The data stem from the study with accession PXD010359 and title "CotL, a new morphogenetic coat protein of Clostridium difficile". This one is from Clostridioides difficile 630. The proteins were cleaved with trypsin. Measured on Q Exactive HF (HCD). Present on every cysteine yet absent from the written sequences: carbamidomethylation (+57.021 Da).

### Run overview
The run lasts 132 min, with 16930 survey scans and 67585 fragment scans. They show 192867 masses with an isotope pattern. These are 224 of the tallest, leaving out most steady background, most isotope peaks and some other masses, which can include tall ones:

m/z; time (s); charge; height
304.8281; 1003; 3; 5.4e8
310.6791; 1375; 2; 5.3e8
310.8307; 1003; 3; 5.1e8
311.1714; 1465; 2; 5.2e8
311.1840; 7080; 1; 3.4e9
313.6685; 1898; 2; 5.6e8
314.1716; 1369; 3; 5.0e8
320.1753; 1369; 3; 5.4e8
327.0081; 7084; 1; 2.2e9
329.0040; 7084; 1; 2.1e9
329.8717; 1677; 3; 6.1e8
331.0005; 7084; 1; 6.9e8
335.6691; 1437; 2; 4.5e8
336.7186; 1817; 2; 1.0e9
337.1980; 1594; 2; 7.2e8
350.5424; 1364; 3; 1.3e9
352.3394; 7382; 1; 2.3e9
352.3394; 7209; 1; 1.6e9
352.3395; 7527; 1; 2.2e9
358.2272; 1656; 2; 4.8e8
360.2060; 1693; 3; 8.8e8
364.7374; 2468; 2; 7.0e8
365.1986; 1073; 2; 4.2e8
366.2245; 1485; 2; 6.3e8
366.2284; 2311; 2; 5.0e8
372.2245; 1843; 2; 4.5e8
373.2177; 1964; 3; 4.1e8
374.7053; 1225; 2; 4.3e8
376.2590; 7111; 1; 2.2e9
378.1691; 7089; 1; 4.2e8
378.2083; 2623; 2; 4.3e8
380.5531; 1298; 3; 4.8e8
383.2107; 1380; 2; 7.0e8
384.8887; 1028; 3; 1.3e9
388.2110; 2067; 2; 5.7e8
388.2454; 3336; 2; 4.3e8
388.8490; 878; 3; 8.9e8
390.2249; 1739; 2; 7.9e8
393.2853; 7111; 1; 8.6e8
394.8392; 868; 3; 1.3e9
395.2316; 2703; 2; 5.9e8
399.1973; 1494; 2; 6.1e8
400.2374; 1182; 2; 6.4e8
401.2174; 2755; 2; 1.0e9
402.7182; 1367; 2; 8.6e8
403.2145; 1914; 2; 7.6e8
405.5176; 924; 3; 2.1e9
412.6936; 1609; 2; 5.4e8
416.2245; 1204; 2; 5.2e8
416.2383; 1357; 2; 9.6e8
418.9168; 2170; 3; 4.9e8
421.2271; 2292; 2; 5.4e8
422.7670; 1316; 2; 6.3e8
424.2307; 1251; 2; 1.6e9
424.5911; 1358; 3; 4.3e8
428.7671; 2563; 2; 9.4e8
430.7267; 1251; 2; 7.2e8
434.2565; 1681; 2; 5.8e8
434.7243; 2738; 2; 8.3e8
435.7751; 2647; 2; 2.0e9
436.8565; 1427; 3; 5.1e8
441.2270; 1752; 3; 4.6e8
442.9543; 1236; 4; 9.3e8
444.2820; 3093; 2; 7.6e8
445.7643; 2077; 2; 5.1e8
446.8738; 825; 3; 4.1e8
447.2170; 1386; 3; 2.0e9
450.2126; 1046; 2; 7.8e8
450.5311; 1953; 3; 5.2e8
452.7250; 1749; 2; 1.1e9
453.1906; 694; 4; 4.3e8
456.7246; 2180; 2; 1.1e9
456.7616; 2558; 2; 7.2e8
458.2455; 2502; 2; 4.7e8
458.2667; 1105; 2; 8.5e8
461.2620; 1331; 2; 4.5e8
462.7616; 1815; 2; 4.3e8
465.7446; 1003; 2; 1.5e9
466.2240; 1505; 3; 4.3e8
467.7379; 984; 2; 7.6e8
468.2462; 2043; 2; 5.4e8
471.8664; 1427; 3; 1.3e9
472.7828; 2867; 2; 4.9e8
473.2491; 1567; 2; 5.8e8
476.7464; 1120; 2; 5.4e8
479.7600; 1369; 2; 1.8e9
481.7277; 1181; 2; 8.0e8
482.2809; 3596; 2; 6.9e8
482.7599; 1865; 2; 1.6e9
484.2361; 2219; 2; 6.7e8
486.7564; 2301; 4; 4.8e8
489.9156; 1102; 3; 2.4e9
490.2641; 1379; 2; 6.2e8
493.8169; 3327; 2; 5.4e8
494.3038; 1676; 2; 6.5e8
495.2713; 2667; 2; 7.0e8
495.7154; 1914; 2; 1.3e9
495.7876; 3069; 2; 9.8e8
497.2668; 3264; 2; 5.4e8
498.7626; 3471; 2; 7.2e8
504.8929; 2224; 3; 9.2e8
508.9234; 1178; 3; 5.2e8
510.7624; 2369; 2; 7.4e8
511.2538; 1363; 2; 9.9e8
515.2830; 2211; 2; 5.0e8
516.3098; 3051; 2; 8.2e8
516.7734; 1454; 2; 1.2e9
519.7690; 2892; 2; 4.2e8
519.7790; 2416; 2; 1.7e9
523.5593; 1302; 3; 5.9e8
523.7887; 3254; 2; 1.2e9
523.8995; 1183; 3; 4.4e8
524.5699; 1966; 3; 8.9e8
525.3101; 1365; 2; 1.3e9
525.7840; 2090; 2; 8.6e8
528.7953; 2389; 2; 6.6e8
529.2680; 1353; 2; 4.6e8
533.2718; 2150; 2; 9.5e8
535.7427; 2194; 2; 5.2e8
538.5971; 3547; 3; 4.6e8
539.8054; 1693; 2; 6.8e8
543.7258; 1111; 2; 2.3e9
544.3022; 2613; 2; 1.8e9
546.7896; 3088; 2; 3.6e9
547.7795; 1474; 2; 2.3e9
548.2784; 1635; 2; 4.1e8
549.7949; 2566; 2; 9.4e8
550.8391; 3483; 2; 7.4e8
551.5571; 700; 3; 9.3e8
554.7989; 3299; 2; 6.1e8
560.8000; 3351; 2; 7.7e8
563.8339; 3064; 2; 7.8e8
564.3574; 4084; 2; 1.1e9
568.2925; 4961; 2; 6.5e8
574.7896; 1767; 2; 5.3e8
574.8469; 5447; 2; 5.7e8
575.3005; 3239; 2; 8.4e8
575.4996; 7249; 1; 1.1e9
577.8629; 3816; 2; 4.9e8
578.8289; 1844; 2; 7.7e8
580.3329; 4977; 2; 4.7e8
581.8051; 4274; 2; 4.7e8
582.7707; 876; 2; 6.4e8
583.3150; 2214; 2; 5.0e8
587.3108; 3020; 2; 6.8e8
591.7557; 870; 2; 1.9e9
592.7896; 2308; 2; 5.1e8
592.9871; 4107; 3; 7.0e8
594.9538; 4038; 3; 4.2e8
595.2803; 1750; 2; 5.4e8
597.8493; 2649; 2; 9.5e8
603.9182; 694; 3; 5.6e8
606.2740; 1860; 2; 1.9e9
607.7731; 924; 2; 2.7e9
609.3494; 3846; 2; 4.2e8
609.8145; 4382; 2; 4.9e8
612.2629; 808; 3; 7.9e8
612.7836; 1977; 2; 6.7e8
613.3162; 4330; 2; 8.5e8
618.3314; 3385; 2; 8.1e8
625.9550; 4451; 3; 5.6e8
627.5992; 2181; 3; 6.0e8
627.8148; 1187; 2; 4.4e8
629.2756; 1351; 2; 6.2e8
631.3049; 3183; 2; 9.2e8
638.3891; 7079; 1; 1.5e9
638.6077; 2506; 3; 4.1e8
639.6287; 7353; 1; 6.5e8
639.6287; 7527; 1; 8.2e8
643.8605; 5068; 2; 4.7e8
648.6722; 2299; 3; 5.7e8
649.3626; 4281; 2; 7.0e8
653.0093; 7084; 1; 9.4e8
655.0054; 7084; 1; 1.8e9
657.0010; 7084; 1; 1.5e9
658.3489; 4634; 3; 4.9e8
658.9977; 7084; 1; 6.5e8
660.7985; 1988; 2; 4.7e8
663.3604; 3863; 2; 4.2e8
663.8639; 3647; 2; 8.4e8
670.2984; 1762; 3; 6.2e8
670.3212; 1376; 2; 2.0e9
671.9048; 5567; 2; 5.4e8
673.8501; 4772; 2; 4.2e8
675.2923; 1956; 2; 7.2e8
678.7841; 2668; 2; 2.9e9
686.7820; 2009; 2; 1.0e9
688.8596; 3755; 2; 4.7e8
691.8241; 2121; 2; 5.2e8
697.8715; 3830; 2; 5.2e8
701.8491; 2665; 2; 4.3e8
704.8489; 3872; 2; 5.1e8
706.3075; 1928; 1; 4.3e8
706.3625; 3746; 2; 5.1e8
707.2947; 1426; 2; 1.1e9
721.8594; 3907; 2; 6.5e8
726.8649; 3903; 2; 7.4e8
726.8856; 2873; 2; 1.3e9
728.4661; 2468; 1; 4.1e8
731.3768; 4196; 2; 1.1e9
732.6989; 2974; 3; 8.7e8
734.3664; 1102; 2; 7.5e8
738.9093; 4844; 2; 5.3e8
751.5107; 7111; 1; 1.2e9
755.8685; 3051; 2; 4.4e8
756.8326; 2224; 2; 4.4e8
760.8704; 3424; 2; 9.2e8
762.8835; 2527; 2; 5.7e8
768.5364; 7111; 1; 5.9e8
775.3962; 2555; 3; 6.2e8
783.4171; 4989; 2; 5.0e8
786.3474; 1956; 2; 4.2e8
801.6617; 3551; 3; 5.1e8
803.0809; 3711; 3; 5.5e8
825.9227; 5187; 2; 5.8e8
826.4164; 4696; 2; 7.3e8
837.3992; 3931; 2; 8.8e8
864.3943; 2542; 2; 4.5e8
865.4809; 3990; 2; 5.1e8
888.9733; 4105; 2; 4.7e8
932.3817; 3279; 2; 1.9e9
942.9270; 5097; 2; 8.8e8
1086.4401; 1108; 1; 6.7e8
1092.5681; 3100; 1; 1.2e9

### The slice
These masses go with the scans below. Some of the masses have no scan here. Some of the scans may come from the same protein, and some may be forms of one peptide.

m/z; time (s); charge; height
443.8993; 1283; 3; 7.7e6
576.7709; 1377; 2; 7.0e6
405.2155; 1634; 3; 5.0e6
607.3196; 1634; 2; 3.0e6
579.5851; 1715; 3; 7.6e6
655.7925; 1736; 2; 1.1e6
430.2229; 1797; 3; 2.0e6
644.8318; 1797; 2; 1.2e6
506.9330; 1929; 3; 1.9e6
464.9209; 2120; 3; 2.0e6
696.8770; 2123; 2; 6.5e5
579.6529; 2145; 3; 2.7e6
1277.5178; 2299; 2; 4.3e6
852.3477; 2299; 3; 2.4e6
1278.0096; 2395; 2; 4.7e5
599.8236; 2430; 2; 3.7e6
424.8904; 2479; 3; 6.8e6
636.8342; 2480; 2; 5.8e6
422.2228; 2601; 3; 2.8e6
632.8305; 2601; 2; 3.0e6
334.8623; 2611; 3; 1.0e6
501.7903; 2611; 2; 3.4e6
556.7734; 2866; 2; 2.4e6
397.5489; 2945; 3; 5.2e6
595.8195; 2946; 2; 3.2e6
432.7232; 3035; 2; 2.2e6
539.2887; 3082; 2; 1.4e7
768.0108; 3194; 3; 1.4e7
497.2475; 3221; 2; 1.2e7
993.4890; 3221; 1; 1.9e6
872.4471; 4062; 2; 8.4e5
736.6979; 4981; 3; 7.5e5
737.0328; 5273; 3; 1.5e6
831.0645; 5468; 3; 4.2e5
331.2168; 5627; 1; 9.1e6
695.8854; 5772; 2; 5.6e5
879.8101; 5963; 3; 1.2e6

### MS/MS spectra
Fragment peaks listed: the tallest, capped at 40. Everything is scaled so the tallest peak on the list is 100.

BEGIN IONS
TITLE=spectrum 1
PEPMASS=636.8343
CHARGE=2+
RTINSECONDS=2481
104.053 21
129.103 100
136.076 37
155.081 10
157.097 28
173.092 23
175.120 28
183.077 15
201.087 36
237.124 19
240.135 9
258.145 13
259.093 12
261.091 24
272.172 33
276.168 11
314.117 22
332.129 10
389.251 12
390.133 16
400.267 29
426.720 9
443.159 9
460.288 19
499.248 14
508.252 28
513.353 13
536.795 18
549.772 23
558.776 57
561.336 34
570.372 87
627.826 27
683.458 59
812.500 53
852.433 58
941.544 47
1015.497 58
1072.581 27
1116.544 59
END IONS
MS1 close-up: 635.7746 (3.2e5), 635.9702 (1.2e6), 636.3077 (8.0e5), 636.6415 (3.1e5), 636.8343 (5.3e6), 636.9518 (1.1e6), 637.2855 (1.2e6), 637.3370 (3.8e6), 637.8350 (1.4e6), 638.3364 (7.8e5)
Likeliest peptide: EAMEELGIKPR (99%)
Protein: Peptidase T (pepT, Q18AP6)
Annotated peaks:
570.37  y5
683.46  y6
812.50  y7
941.54  y8
201.09  b2
272.17  y2
400.27  y3
175.12  y1
627.83  p-H2O²⁺
1072.58  y9
261.09  internal-ME
173.09  a2
314.12  b3-H2O
104.05  M immonium
536.80  y9²⁺
390.13  internal-MEE
183.08  b2-H2O
513.35  y4
259.09  internal-EE
332.13  b3
443.16  b4-H2O

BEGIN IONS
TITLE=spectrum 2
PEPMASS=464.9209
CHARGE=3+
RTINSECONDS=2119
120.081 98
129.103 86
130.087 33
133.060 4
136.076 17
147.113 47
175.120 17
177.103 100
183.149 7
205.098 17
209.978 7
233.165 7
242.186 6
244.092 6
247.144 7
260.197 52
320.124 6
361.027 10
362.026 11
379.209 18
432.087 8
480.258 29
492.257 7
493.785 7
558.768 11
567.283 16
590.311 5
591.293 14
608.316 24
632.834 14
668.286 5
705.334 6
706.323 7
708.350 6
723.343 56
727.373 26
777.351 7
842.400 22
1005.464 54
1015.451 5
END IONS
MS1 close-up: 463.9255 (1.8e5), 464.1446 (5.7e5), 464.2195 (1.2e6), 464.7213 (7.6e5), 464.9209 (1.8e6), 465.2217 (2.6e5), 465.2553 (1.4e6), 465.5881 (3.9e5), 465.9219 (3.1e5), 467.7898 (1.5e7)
Likeliest peptide: KYDNRVELDLK (90%)
Protein: Peptidase T (pepT, Q18AP6)
Annotated peaks:
129.10  y1-H2O
260.20  y2
147.11  y1
130.09  y1-NH3
136.08  Y immonium
567.28  b9²⁺
632.83  y10²⁺
558.77  b9-NH3²⁺
493.79  y8²⁺
242.19  y2-H2O

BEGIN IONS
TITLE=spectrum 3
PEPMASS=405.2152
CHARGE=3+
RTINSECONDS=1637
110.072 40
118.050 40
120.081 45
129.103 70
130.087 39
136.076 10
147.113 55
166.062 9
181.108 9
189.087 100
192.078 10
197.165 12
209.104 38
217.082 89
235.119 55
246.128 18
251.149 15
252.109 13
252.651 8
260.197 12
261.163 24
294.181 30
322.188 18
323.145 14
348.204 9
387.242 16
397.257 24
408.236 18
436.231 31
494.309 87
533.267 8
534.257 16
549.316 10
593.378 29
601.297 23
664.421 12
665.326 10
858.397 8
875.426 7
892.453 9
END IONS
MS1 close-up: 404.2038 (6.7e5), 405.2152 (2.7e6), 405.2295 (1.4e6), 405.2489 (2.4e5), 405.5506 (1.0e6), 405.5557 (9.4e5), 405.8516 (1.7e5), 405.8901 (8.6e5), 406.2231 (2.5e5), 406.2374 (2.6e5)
Likeliest peptide: LAHNINQEFK (99%)
Protein: 6-phospho-beta-glucosidase, bglA3 (bglA3, Q184T3)
Annotated peaks:
129.10  y1-H2O
147.11  y1
120.08  F immonium
110.07  H immonium
130.09  y1-NH3
436.23  b4
294.18  y2
322.19  b3
408.24  a4
323.15  internal-AHN
549.32  b5
665.33  y5
892.45  y7
875.43  y7-NH3

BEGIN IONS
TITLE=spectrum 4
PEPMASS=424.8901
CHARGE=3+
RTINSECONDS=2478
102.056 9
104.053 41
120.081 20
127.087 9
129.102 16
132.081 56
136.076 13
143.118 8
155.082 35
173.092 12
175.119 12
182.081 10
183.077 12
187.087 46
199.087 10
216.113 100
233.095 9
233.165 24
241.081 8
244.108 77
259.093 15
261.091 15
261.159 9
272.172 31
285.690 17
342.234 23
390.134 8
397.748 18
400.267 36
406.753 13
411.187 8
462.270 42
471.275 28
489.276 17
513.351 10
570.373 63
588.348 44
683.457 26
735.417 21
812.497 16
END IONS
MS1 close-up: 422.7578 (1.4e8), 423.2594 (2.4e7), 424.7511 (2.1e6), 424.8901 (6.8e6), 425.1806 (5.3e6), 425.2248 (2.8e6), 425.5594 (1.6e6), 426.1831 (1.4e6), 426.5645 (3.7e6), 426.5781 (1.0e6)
The same neutral mass as scan 1, in a different charge state and at about the same time. Recurring here: that scan's y1, y2, y3, y4, y5, y6 and y7.
Likeliest peptide: EAMEELGIKPR (99%)
Protein: Peptidase T (pepT, Q18AP6)
Annotated peaks:
570.37  y5
462.27  y8-H2O²⁺
104.05  M immonium
400.27  y3
272.17  y2
471.28  y8²⁺
683.46  y6
342.23  y6²⁺
397.75  y7-H2O²⁺
285.69  y5²⁺
812.50  y7
261.09  internal-ME
259.09  internal-EE
406.75  y7²⁺
175.12  y1
183.08  b2-H2O
173.09  a2
513.35  y4
102.06  a1
233.10  internal-ME-CO
241.08  internal-EE-H2O
390.13  internal-MEE

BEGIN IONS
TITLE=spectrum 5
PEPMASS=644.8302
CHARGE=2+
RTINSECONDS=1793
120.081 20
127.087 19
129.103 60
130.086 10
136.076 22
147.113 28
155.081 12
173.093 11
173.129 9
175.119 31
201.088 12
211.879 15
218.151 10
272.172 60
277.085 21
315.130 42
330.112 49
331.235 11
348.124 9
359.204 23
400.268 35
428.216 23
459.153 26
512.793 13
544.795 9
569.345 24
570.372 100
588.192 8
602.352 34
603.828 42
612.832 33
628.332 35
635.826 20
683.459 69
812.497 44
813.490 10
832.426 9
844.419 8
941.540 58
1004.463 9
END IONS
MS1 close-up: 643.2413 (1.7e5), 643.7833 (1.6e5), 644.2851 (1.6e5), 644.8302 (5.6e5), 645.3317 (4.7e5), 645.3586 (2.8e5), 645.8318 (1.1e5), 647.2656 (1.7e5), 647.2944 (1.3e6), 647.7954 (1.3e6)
Against scan 1, this peptide measures about 15.99 Da heavier. Shared peaks include scan 1's b2, y1, y2, y3, y5, y6, y7 and y8. Moved by the same mass, divided by the ion's charge: that scan's b3 to 348.12, y9²⁺ to 544.80.
Likeliest peptide: EAM[+15.9949]EELGIKPR (99%)
Protein: Peptidase T (pepT, Q18AP6)
Annotated peaks:
570.37  y5
683.46  y6
272.17  y2
941.54  y8
330.11  b3-H2O
812.50  y7
400.27  y3
612.83  p-CH4SO²⁺
175.12  y1
459.15  b4-H2O
277.09  internal-M[+15.9949]E
635.83  p-H2O²⁺
512.79  y9-CH4SO²⁺
201.09  b2
173.09  a2
348.12  b3
544.80  y9²⁺
588.19  b5-H2O

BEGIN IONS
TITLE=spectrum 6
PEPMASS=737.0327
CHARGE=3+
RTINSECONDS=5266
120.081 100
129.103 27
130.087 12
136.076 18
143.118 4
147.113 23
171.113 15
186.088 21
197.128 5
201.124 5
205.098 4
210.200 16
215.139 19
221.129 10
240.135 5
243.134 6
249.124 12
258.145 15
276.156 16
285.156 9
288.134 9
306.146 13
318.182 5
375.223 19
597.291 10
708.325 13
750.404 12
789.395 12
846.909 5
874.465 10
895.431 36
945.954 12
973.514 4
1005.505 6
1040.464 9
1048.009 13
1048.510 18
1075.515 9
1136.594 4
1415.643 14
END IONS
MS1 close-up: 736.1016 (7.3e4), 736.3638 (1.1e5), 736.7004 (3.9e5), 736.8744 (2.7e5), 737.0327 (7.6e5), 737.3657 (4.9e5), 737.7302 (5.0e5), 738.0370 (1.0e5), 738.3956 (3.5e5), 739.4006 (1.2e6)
Likeliest peptide: IGFTPDEEIGRGADLFDVEK as its M+1 isotope (99%)
Protein: Peptidase T (pepT, Q18AP6)
Annotated peaks:
120.08  F immonium
895.43  y16²⁺
129.10  y1-H2O
147.11  y1
215.14  internal-EI-CO
375.22  y3
1048.51  y19²⁺ M+1
276.16  y2
258.15  y2-H2O
171.11  b2
306.15  internal-GFT
1048.01  y19²⁺
130.09  y1-NH3
789.40  y14²⁺
945.95  y17²⁺
750.40  y6
249.12  internal-FT
221.13  internal-FT-CO
288.13  internal-GFT-H2O
243.13  internal-EI
318.18  b3
846.91  y15²⁺
143.12  a2
205.10  internal-GF

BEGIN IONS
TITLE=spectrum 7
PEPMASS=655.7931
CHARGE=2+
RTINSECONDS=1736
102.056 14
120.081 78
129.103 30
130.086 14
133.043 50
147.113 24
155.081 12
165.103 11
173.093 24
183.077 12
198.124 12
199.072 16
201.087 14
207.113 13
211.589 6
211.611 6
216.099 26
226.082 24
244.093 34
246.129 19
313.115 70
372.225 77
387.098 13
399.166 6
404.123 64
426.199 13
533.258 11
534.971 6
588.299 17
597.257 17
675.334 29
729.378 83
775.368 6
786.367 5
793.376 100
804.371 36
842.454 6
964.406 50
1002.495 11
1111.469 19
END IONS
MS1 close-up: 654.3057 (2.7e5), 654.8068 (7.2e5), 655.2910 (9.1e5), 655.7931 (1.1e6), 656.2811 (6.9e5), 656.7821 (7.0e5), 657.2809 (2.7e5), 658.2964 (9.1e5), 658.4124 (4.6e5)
Likeliest peptide: NECIPVSSM[+15.9949]EK as its M+1 isotope (99%)
Protein: Peptidase T (pepT, Q18AP6)
Annotated peaks:
793.38  y7
729.38  y7-CH4SO
404.12  b3
133.04  C(cam) immonium
244.09  b2
129.10  y1-H2O
216.10  a2
147.11  y1
226.08  b2-H2O
597.26  y5
102.06  E immonium
130.09  y1-NH3
387.10  b3-NH3
1002.50  y9-CH4SO
533.26  y5-CH4SO
775.37  y7-H2O

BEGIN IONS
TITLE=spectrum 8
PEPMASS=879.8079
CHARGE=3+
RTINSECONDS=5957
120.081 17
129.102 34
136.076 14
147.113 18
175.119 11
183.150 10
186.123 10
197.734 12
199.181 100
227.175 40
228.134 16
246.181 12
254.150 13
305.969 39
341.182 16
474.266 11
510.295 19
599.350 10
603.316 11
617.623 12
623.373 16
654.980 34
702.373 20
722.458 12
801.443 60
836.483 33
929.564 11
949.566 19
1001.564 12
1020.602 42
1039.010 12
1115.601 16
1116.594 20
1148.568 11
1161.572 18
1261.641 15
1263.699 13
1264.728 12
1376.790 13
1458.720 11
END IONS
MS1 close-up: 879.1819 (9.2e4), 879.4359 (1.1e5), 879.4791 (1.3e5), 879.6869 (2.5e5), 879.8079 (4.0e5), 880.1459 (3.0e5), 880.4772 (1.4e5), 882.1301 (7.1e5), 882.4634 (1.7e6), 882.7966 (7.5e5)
Likeliest peptide: IIENYDGKDIVLNEALNVITYVK as its M+1 isotope (75%); else IIEN[+0.9840]YDGKDIVLNEALNVITYVK (20%)
Protein: Peptidase T (pepT, Q18AP6)
Annotated peaks (first sequence):
199.18  a2
1020.60  y9
227.18  b2
129.10  y1-H2O
836.48  y7
949.57  y8
510.30  y4
1161.57  b10
147.11  y1
228.13  internal-LN
623.37  y5
136.08  Y immonium
1263.70  y11
1376.79  y12
722.46  y6
246.18  y2
186.12  internal-GK

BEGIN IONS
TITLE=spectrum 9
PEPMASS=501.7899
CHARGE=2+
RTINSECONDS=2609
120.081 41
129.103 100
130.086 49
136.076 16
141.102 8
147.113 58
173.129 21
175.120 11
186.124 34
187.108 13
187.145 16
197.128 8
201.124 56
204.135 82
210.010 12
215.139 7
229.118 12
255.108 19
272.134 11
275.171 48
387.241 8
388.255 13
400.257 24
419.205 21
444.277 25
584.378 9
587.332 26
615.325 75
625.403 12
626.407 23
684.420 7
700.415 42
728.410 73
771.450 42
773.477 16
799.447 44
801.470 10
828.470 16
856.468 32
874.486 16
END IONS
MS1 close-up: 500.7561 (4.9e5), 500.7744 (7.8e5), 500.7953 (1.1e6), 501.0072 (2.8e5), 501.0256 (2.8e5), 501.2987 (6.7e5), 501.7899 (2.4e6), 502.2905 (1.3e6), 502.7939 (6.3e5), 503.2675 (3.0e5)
Likeliest peptide: DRFPVLAGK (99%)
Protein: 6-phospho-beta-glucosidase, bglA3 (bglA3, Q184T3)
Annotated peaks:
129.10  y1-H2O
204.14  y2
615.33  b5
728.41  b6
147.11  y1
130.09  y1-NH3
275.17  y3
799.45  b7
700.42  a6
771.45  a7
120.08  F immonium
186.12  y2-H2O
856.47  b8
587.33  a5
444.28  y8²⁺
419.21  b3
255.11  b2-NH3
828.47  a8
388.26  y4
187.11  y2-NH3
272.13  b2
584.38  y6
197.13  internal-PV

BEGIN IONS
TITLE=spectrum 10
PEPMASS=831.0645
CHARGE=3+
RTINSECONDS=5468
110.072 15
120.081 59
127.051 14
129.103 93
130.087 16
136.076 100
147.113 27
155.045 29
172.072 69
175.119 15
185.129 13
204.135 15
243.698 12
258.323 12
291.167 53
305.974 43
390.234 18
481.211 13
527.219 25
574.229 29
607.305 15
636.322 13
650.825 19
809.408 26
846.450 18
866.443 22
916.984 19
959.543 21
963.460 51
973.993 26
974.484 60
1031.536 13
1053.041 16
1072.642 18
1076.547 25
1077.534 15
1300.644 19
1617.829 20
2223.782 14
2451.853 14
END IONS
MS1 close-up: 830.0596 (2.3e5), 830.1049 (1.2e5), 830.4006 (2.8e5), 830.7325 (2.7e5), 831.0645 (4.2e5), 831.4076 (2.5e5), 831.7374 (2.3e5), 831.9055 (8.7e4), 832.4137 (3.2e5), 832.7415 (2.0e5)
Likeliest peptide: GNTDGVDTIGFISHLDTIEDVSGK as its M+1 isotope (70%); else GN[+0.9840]TDGVDTIGFISHLDTIEDVSGK (20%)
Protein: Peptidase T (pepT, Q18AP6)
Annotated peaks (first sequence):
129.10  y1-H2O
172.07  b2
120.08  F immonium
291.17  y3
963.46  y9
155.05  b2-NH3
147.11  y1
809.41  y15²⁺
973.99  y18²⁺
1076.55  y10
1617.83  y15
1300.64  y12
650.83  y12²⁺
390.23  y4
130.09  y1-NH3
607.31  y11²⁺
110.07  H immonium
204.14  y2

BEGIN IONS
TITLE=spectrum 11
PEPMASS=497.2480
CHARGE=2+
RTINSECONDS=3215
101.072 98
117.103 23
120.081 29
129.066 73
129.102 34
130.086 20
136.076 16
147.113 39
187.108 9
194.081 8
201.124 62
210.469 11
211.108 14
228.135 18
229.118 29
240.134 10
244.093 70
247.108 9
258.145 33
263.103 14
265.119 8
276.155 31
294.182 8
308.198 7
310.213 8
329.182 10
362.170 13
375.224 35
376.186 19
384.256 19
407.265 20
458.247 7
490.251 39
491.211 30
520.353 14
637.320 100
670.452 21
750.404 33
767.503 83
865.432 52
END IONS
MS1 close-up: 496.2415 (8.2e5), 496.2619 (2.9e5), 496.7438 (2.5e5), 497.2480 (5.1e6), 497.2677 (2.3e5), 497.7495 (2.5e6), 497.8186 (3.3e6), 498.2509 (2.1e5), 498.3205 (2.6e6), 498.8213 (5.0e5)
Likeliest peptide: GADLFDVEK (99%)
Protein: Peptidase T (pepT, Q18AP6)
Annotated peaks:
637.32  y5
101.07  a2
129.07  b2
244.09  b3
201.12  internal-DL-CO
865.43  y7
147.11  y1
490.25  y4
375.22  y3
129.10  y1-H2O
258.15  y2-H2O
750.40  y6
276.16  y2
491.21  internal-DLFD
229.12  internal-DL
120.08  F immonium
130.09  y1-NH3
376.19  internal-DLF
263.10  internal-FD
362.17  internal-FDV

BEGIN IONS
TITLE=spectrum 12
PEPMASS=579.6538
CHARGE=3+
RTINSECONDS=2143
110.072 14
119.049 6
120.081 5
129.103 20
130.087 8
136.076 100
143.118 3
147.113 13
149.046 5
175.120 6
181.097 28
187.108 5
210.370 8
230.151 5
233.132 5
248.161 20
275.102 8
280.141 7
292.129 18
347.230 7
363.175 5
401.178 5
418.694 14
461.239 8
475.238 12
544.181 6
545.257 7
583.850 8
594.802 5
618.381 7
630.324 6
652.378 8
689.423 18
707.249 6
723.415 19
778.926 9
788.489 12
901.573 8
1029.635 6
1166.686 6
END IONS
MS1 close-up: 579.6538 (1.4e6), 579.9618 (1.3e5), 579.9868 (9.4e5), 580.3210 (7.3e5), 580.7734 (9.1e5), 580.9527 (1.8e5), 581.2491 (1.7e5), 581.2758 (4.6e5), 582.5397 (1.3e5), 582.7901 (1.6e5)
Likeliest peptide: YQAAHHQLVASALVTK (99%)
Protein: 6-phospho-beta-glucosidase, bglA3 (bglA3, Q184T3)
Annotated peaks:
136.08  Y immonium
248.16  y2
129.10  y1-H2O
723.42  y14²⁺
689.42  y7
292.13  b2
418.69  b7²⁺
110.07  H immonium
147.11  y1
788.49  y8
475.24  b8²⁺
778.93  y15-NH3²⁺
130.09  y1-NH3
901.57  y9
275.10  b2-NH3
583.85  y11²⁺
652.38  y12²⁺
347.23  y3
618.38  y6
280.14  internal-AAH
1166.69  y11
1029.64  y10
630.32  b12-H2O²⁺
594.80  b11-H2O²⁺
230.15  y2-H2O

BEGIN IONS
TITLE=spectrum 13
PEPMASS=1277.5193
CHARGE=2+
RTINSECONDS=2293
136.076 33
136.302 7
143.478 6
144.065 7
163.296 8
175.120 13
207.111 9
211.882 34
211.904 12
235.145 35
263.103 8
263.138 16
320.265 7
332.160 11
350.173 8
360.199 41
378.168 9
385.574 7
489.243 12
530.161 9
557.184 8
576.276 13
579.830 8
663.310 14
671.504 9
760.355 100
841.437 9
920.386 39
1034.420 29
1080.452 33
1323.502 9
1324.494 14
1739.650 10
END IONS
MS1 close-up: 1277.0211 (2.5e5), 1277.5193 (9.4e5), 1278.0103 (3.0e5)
Likeliest peptide: YVSFDTTSNSQCENCPSSEGQR as its M+1 isotope (99%)
Protein: Peptidase T (pepT, Q18AP6)
Annotated peaks:
760.36  y7
360.20  y3
920.39  y8
235.15  a2
136.08  Y immonium
1034.42  y9
263.14  b2
663.31  y6
576.28  y5
175.12  y1
489.24  y4
332.16  b3-H2O
1739.65  y15
1323.50  y11
350.17  b3
263.10  internal-FD

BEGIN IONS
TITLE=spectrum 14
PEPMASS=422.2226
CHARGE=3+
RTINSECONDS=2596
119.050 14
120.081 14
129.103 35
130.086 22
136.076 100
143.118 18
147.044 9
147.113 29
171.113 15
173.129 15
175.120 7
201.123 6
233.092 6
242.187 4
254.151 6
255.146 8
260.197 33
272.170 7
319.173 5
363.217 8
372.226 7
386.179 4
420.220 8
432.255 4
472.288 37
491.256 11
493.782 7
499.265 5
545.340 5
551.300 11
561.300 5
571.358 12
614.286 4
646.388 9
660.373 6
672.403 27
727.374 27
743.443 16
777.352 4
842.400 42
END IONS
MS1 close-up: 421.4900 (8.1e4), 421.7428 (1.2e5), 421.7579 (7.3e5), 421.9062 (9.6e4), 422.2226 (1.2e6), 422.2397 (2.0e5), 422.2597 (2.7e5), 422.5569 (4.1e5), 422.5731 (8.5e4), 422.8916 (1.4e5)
Against scan 2, this peptide measures about 128.09 Da lighter. The peaks in common include that scan's y1, y2 and y8²⁺.
Likeliest peptide: YDNRVELDLK (99%)
Protein: Peptidase T (pepT, Q18AP6)
Annotated peaks:
136.08  Y immonium
129.10  y1-H2O
260.20  y2
147.11  y1
130.09  y1-NH3
551.30  y9²⁺
493.78  y8²⁺
499.27  internal-NRVE
242.19  y2-H2O
777.35  b6
386.18  internal-DNR

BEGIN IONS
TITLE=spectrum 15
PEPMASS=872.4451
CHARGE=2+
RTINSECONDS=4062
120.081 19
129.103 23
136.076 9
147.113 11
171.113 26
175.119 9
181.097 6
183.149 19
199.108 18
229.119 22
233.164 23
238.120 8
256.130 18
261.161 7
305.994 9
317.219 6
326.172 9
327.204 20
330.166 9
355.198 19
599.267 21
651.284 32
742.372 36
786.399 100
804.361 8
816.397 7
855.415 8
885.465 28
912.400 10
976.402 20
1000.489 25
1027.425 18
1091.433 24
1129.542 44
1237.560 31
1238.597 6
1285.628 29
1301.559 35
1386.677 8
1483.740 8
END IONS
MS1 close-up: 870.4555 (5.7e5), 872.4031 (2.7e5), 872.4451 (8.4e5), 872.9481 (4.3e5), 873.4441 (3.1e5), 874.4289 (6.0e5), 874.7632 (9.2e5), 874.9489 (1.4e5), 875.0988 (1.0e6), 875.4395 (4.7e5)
Likeliest peptide: IFPTGVEDVPNEEGLK (99%)
Protein: 6-phospho-beta-glucosidase, bglA3 (bglA3, Q184T3)
Annotated peaks:
786.40  y7
1129.54  y10
742.37  y14²⁺
1285.63  y12
885.47  y8
171.11  internal-GL
1000.49  y9
233.16  a2
129.10  y1-H2O
229.12  internal-VE
599.27  internal-PTGVED
355.20  internal-PTGV
120.08  F immonium
256.13  internal-PTG
199.11  internal-PT
147.11  y1
1483.74  y14
238.12  internal-PTG-H2O
1386.68  y13
261.16  b2
317.22  y3
181.10  internal-PT-H2O

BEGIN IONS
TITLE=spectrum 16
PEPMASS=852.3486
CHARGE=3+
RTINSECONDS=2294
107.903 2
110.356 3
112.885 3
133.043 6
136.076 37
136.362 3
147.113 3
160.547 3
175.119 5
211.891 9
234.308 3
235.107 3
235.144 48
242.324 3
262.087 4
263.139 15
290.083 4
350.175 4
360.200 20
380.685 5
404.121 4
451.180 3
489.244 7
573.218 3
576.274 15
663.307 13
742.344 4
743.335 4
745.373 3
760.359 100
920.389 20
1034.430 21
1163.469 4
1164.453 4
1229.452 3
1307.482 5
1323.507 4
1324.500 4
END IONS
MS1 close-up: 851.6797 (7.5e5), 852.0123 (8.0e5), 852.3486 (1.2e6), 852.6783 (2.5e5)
Likeliest peptide: YVSFDTTSNSQCENCPSSEGQR as its M+2 isotope (98%)
Protein: Peptidase T (pepT, Q18AP6)
Annotated peaks:
760.36  y7
235.14  a2
136.08  Y immonium
1034.43  y9
920.39  y8
360.20  y3
263.14  b2
576.27  y5
663.31  y6
489.24  y4
133.04  C(cam) immonium
380.69  y7²⁺
175.12  y1
1324.50  y11 M+1
1323.51  y11
350.18  b3
404.12  internal-CEN
1163.47  y10
742.34  y7-H2O
262.09  internal-CE-CO
743.34  y7-NH3
290.08  internal-CE
451.18  internal-SFDT
235.11  internal-SF

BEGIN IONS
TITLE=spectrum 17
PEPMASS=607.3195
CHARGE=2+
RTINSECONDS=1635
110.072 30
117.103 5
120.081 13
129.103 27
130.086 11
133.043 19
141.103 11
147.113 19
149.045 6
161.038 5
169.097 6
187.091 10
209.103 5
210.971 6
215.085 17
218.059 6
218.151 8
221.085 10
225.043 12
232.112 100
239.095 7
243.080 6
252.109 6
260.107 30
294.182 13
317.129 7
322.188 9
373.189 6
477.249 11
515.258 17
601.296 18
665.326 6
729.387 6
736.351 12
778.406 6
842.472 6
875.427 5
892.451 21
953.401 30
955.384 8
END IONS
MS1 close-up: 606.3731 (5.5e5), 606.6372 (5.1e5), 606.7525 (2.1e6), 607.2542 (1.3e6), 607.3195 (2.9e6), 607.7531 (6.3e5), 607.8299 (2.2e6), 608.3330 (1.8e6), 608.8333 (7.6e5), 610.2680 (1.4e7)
Same neutral mass as scan 3, at another charge and at about the same time. The peaks in common include scan 3's b3, y1, y2, y5 and y7.
Likeliest peptide: LAHNINQEFK (99%)
Protein: 6-phospho-beta-glucosidase, bglA3 (bglA3, Q184T3)
Annotated peaks:
110.07  H immonium
129.10  y1-H2O
892.45  y7
147.11  y1
515.26  y8²⁺
120.08  F immonium
294.18  y2
130.09  y1-NH3
322.19  b3
665.33  y5
778.41  y6
875.43  y7-NH3
Apparently also in the isolation window: CVGCMQCVAK [z=2] - y2 218.15, b2 260.11, b3 317.13, y4 477.25, y6 736.35, y8 953.40

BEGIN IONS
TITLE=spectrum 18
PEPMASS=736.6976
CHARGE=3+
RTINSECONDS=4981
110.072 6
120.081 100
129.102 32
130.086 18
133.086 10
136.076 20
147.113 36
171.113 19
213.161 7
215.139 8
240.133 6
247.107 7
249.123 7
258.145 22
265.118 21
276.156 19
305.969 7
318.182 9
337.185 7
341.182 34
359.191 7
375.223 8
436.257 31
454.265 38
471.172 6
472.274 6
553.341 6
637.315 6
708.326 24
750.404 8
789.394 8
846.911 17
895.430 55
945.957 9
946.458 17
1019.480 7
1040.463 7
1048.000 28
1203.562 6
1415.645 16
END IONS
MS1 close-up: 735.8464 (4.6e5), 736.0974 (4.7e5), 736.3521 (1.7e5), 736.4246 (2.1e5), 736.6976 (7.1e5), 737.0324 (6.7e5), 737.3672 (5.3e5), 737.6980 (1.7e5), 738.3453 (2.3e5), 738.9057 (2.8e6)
Compared with scan 11, the neutral mass is about 1214.59 Da heavier. Recurring here: scan 11's y1, y2, y3, y5 and y6.
Likeliest peptide: IGFTPDEEIGRGADLFDVEK (99%)
Protein: Peptidase T (pepT, Q18AP6)
Annotated peaks:
120.08  F immonium
895.43  y16²⁺
147.11  y1
129.10  y1-H2O
1048.00  y19²⁺
258.15  y2-H2O
171.11  b2
276.16  y2
130.09  y1-NH3
946.46  y17²⁺ M+1
846.91  y15²⁺
945.96  y17²⁺
318.18  b3
375.22  y3
789.39  y14²⁺
750.40  y6
1019.48  y18²⁺
249.12  internal-FT
471.17  internal-PDEE
637.32  y5

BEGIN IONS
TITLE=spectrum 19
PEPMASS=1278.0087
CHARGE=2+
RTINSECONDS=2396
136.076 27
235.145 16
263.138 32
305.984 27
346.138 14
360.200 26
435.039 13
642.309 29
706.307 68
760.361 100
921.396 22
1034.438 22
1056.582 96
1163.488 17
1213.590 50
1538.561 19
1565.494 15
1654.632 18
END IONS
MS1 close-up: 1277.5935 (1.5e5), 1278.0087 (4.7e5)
Likeliest peptide: YVSFDTTSN[+0.9840]SQCENCPSSEGQR as its M+1 isotope (45%); else YVSFDTTSNSQ[+0.9840]CENCPSSEGQR as its M+1 isotope (10%)
Protein: Peptidase T (pepT, Q18AP6), if the peptide is right
Annotated peaks (first sequence):
760.36  y7
263.14  b2
136.08  Y immonium
360.20  y3
1034.44  y9
1163.49  y10
235.15  a2

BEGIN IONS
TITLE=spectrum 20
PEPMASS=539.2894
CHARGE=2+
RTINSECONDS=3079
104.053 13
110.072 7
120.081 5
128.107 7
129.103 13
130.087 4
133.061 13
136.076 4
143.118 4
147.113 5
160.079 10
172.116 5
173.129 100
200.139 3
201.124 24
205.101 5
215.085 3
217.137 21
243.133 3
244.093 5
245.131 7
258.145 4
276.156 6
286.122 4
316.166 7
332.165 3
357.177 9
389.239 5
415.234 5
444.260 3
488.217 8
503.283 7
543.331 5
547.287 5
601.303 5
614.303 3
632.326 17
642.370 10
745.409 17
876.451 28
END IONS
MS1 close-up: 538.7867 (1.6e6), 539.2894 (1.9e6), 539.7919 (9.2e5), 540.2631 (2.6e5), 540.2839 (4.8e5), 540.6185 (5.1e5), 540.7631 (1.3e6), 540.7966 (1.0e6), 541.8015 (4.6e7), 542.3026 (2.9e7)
Likeliest peptide: SIMIENIEK as its M+1 isotope (99%)
Protein: Peptidase T (pepT, Q18AP6)
Annotated peaks:
173.13  a2
876.45  y7
201.12  b2
217.14  internal-IM-CO
745.41  y6
632.33  y5
129.10  y1-H2O
104.05  M immonium
357.18  internal-IEN
488.22  internal-MIEN
503.28  y4
245.13  internal-IM
276.16  y2
244.09  internal-EN
147.11  y1
389.24  y3
258.15  y2-H2O
130.09  y1-NH3
243.13  internal-IE
332.17  b3

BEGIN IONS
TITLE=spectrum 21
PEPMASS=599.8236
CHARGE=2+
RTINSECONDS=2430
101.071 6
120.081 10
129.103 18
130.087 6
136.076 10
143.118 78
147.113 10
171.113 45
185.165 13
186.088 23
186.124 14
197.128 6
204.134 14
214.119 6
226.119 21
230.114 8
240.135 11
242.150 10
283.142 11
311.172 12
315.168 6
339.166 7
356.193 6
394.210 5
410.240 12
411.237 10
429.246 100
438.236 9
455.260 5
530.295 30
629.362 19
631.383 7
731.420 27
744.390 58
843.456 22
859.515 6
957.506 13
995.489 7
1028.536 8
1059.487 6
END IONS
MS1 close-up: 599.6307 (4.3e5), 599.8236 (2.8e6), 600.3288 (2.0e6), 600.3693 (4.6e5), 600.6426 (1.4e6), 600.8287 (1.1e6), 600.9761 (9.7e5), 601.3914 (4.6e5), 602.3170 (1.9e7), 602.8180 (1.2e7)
Likeliest peptide: GLANVDVTPQGK (99%)
Protein: 6-phospho-beta-glucosidase, bglA3 (bglA3, Q184T3)
Annotated peaks:
429.25  y4
143.12  a2
744.39  y7
171.11  b2
530.30  y5
186.09  internal-AN
843.46  y8
226.12  internal-PQ
629.36  y6
129.10  y1-H2O
204.13  y2
186.12  y2-H2O
957.51  y9
283.14  internal-PQG
242.15  b3
147.11  y1
411.24  y4-H2O
438.24  b5-NH3
1028.54  y10
339.17  b4-NH3
214.12  internal-NV
356.19  b4
101.07  Q immonium
315.17  y3-NH3
130.09  y1-NH3
455.26  b5

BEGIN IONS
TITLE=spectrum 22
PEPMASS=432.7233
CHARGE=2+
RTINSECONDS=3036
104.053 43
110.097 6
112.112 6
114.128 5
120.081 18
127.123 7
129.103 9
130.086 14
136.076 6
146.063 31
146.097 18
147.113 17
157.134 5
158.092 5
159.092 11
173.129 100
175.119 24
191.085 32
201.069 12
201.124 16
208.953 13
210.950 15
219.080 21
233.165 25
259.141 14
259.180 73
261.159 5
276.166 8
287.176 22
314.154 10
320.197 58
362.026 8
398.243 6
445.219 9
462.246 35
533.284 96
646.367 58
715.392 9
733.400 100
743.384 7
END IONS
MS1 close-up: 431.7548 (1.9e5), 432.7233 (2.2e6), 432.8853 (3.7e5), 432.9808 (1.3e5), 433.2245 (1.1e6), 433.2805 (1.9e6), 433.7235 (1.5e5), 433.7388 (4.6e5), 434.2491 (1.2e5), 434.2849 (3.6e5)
Likeliest peptide: MSIAWTR (99%)
Protein: 6-phospho-beta-glucosidase, bglA3 (bglA3, Q184T3)
Annotated peaks:
173.13  internal-SI-CO
733.40  y6
533.28  y4
646.37  y5
104.05  M immonium
462.25  y3
191.09  a2
175.12  y1
219.08  b2
201.12  internal-SI
259.14  y2-NH3
201.07  b2-H2O
159.09  W immonium
314.15  b3-H2O
445.22  y3-NH3
715.39  y6-H2O
276.17  y2
158.09  y1-NH3

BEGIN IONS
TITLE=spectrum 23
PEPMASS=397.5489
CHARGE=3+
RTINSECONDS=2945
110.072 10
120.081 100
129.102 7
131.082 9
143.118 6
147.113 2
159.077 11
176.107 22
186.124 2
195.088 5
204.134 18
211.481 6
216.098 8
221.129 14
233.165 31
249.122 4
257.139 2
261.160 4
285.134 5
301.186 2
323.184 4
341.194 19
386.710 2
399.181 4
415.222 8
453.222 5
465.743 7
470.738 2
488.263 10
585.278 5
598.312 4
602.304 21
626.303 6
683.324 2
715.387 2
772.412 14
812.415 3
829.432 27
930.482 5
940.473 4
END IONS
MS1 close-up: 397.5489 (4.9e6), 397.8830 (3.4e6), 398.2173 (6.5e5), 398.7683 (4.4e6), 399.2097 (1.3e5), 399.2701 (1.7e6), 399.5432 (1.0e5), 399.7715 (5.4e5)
Likeliest peptide: IFTGGLNFHGK (99%)
Protein: Peptidase T (pepT, Q18AP6)
Annotated peaks:
120.08  F immonium
233.17  a2
829.43  y8
602.30  y5
341.19  y3
204.13  y2
221.13  internal-FT-CO
772.41  y7
159.08  internal-TG
488.26  y4
110.07  H immonium
131.08  internal-TG-CO
216.10  internal-TGG
415.22  y8²⁺
129.10  y1-H2O
465.74  y9²⁺
195.09  internal-HG
285.13  internal-FH
585.28  y5-NH3
930.48  y9
261.16  b2
323.18  y3-H2O
249.12  internal-FT
399.18  internal-NFH
386.71  y7²⁺
186.12  y2-H2O
257.14  internal-FH-CO
715.39  y6
147.11  y1

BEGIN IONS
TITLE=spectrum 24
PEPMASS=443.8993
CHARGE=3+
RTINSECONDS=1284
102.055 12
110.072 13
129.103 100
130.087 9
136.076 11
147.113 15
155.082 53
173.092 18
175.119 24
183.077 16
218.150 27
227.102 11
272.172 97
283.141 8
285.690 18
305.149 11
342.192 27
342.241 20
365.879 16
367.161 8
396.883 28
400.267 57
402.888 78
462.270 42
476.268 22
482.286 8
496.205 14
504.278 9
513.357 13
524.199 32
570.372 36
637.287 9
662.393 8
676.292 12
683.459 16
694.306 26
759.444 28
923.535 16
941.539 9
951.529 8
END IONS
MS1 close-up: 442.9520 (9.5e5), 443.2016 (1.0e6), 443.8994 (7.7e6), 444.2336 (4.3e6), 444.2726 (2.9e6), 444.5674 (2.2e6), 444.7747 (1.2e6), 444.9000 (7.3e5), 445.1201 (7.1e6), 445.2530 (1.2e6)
Likeliest peptide: EAMEELNIKPR (75%)
Protein: a variant or close relative of Peptidase T (pepT, Q18AP6), if the peptide is right
Annotated peaks:
272.17  y2
400.27  y3
175.12  y1
173.09  a2
183.08  b2-H2O
513.36  y4
102.06  a1

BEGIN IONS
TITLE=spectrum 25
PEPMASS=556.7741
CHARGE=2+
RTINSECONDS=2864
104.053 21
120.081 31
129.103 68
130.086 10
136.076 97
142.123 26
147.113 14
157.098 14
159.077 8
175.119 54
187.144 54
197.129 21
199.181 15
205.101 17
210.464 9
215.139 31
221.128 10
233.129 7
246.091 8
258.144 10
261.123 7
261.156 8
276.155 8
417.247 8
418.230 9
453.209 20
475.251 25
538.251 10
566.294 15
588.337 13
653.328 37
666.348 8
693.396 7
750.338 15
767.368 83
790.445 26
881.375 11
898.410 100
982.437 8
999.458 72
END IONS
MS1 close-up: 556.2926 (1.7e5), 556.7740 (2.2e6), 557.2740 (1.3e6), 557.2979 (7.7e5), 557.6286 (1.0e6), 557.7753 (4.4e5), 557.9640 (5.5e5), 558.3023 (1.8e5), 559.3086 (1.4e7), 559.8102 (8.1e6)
Likeliest peptide: ITMNSLYDR (99%)
Protein: 6-phospho-beta-glucosidase, bglA3 (bglA3, Q184T3)
Annotated peaks:
898.41  y7
136.08  Y immonium
767.37  y6
999.46  y8
187.14  a2
175.12  y1
653.33  y5
215.14  b2
104.05  M immonium
197.13  b2-H2O
453.21  y3
566.29  y4
750.34  y6-NH3
246.09  internal-MN
982.44  y8-NH3

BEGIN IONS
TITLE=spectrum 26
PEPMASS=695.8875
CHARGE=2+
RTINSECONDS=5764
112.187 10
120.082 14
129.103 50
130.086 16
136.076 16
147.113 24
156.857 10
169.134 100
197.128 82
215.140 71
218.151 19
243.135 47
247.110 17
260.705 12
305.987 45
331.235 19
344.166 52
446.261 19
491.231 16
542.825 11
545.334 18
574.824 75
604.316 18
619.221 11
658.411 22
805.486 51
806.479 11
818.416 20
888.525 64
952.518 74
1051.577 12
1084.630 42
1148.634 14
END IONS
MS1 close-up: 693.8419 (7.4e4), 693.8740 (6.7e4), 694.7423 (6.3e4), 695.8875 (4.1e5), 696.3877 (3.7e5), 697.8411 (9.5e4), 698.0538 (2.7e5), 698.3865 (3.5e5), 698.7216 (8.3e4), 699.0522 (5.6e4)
Likeliest peptide: IEPVM[+15.9949]FIVDIAK (99%)
Protein: Peptidase T (pepT, Q18AP6)
Annotated peaks:
169.13  internal-PV-CO
197.13  internal-PV
574.82  y10²⁺
952.52  y8
215.14  a2
888.53  y8-CH4SO
344.17  internal-PVM[+15.9949]
805.49  y7
129.10  y1-H2O
243.14  b2
147.11  y1
658.41  y6
218.15  y2
446.26  y4
331.24  y3
604.32  internal-PVM[+15.9949]FI
545.33  y5
247.11  internal-VM[+15.9949]
130.09  y1-NH3
491.23  internal-PVM[+15.9949]F
120.08  F immonium
1148.63  y10
1051.58  y9
542.83  y10-CH4SO²⁺

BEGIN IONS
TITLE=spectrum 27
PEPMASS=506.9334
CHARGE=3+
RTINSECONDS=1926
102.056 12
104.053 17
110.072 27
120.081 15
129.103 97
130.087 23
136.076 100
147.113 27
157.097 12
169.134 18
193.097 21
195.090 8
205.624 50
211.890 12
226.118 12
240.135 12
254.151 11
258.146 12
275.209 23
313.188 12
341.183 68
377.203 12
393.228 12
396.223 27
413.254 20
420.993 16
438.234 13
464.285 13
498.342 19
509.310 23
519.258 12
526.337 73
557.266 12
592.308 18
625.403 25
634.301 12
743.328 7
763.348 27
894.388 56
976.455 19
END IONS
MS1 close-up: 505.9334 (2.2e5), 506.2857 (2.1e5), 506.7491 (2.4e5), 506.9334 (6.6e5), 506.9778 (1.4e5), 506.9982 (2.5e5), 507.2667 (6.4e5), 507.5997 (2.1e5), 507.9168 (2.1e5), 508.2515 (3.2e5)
Likeliest peptide: KGINIVMEEDDKK (99%)
Protein: 6-phospho-beta-glucosidase, bglA3 (bglA3, Q184T3)
Annotated peaks:
129.10  y1-H2O
526.34  b5
894.39  y7
396.22  b4-NH3
763.35  y6
147.11  y1
625.40  b6
509.31  b5-NH3
130.09  y1-NH3
275.21  y2
413.25  b4
498.34  a5
104.05  M immonium
102.06  E immonium
634.30  y5

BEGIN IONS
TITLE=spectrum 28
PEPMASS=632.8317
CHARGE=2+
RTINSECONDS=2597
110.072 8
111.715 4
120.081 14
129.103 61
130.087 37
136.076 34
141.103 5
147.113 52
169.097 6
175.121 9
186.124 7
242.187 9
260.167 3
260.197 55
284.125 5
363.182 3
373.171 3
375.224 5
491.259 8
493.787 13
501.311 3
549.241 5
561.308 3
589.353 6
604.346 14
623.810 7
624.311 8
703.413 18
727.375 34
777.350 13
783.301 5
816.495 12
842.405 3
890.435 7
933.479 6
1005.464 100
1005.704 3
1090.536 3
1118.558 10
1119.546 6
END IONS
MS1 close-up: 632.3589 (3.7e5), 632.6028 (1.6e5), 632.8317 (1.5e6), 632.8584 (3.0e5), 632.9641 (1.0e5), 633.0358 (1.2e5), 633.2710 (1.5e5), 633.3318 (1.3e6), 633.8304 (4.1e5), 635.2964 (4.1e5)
The same neutral mass as scan 14, in a different charge state and at about the same time. Shared peaks include that scan's b6, y1, y2 and y8²⁺.
Likeliest peptide: YDNRVELDLK (99%)
Protein: Peptidase T (pepT, Q18AP6)
Annotated peaks:
1005.46  b8
129.10  y1-H2O
260.20  y2
147.11  y1
130.09  y1-NH3
136.08  Y immonium
777.35  b6
493.79  y8²⁺
1118.56  b9
242.19  y2-H2O
624.31  p-NH3²⁺
890.44  b7
549.24  b4
375.22  y3

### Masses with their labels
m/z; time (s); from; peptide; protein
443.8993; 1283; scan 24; EAMEELNIKPR (uncertain); a variant or close relative of pepT, if the peptide is right
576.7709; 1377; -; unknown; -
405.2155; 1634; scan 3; LAHNINQEFK; bglA3
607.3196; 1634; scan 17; LAHNINQEFK; bglA3
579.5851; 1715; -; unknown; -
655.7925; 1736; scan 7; NECIPVSSM[+15.9949]EK as its M+1 isotope; pepT
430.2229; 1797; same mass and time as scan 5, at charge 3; EAM[+15.9949]EELGIKPR; pepT
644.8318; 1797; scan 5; EAM[+15.9949]EELGIKPR; pepT
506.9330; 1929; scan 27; KGINIVMEEDDKK; bglA3
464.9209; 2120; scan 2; KYDNRVELDLK; pepT
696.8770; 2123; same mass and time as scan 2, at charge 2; KYDNRVELDLK; pepT
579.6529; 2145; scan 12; YQAAHHQLVASALVTK; bglA3
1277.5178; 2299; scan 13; YVSFDTTSNSQCENCPSSEGQR as its M+1 isotope; pepT
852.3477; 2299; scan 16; YVSFDTTSNSQCENCPSSEGQR as its M+2 isotope; pepT
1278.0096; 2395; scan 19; YVSFDTTSN[+0.9840]SQCENCPSSEGQR as its M+1 isotope (only a guess); pepT, if the peptide is right
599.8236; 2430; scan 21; GLANVDVTPQGK; bglA3
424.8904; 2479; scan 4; EAMEELGIKPR; pepT
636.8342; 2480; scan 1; EAMEELGIKPR; pepT
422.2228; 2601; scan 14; YDNRVELDLK; pepT
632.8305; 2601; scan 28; YDNRVELDLK; pepT
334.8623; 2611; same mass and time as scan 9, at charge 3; DRFPVLAGK; bglA3
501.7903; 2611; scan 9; DRFPVLAGK; bglA3
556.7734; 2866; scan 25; ITMNSLYDR; bglA3
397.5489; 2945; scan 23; IFTGGLNFHGK; pepT
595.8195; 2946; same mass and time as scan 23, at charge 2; IFTGGLNFHGK; pepT
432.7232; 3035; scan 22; MSIAWTR; bglA3
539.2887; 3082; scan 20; SIMIENIEK as its M+1 isotope; pepT
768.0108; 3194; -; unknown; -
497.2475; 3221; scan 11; GADLFDVEK; pepT
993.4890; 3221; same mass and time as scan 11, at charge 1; GADLFDVEK; pepT
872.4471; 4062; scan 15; IFPTGVEDVPNEEGLK; bglA3
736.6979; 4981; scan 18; IGFTPDEEIGRGADLFDVEK; pepT
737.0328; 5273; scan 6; IGFTPDEEIGRGADLFDVEK as its M+1 isotope; pepT
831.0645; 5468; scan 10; GNTDGVDTIGFISHLDTIEDVSGK as its M+1 isotope (uncertain); pepT
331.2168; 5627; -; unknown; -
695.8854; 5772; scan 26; IEPVM[+15.9949]FIVDIAK; pepT
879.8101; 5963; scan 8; IIENYDGKDIVLNEALNVITYVK as its M+1 isotope (uncertain); pepT

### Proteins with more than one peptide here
- Scans 1, 2, 4, 5, 6, 7, 8, 10, 11, 13, 14, 16, 18, 20, 23, 26 and 28: 12 peptides of Peptidase T (pepT, Q18AP6). These scans cover residues 12-33, 65-88, 94-116, 169-188, 294-302, 306-316, 326-348 and 371-392 of its 408 residues. Scans 19 and 24 may belong here too.
- Scans 3, 9, 12, 15, 17, 21, 22, 25 and 27: 8 peptides of 6-phospho-beta-glucosidase, bglA3 (bglA3, Q184T3). These scans cover residues 28-48, 89-111, 206-231, 284-296 and 355-363 of its 474 residues.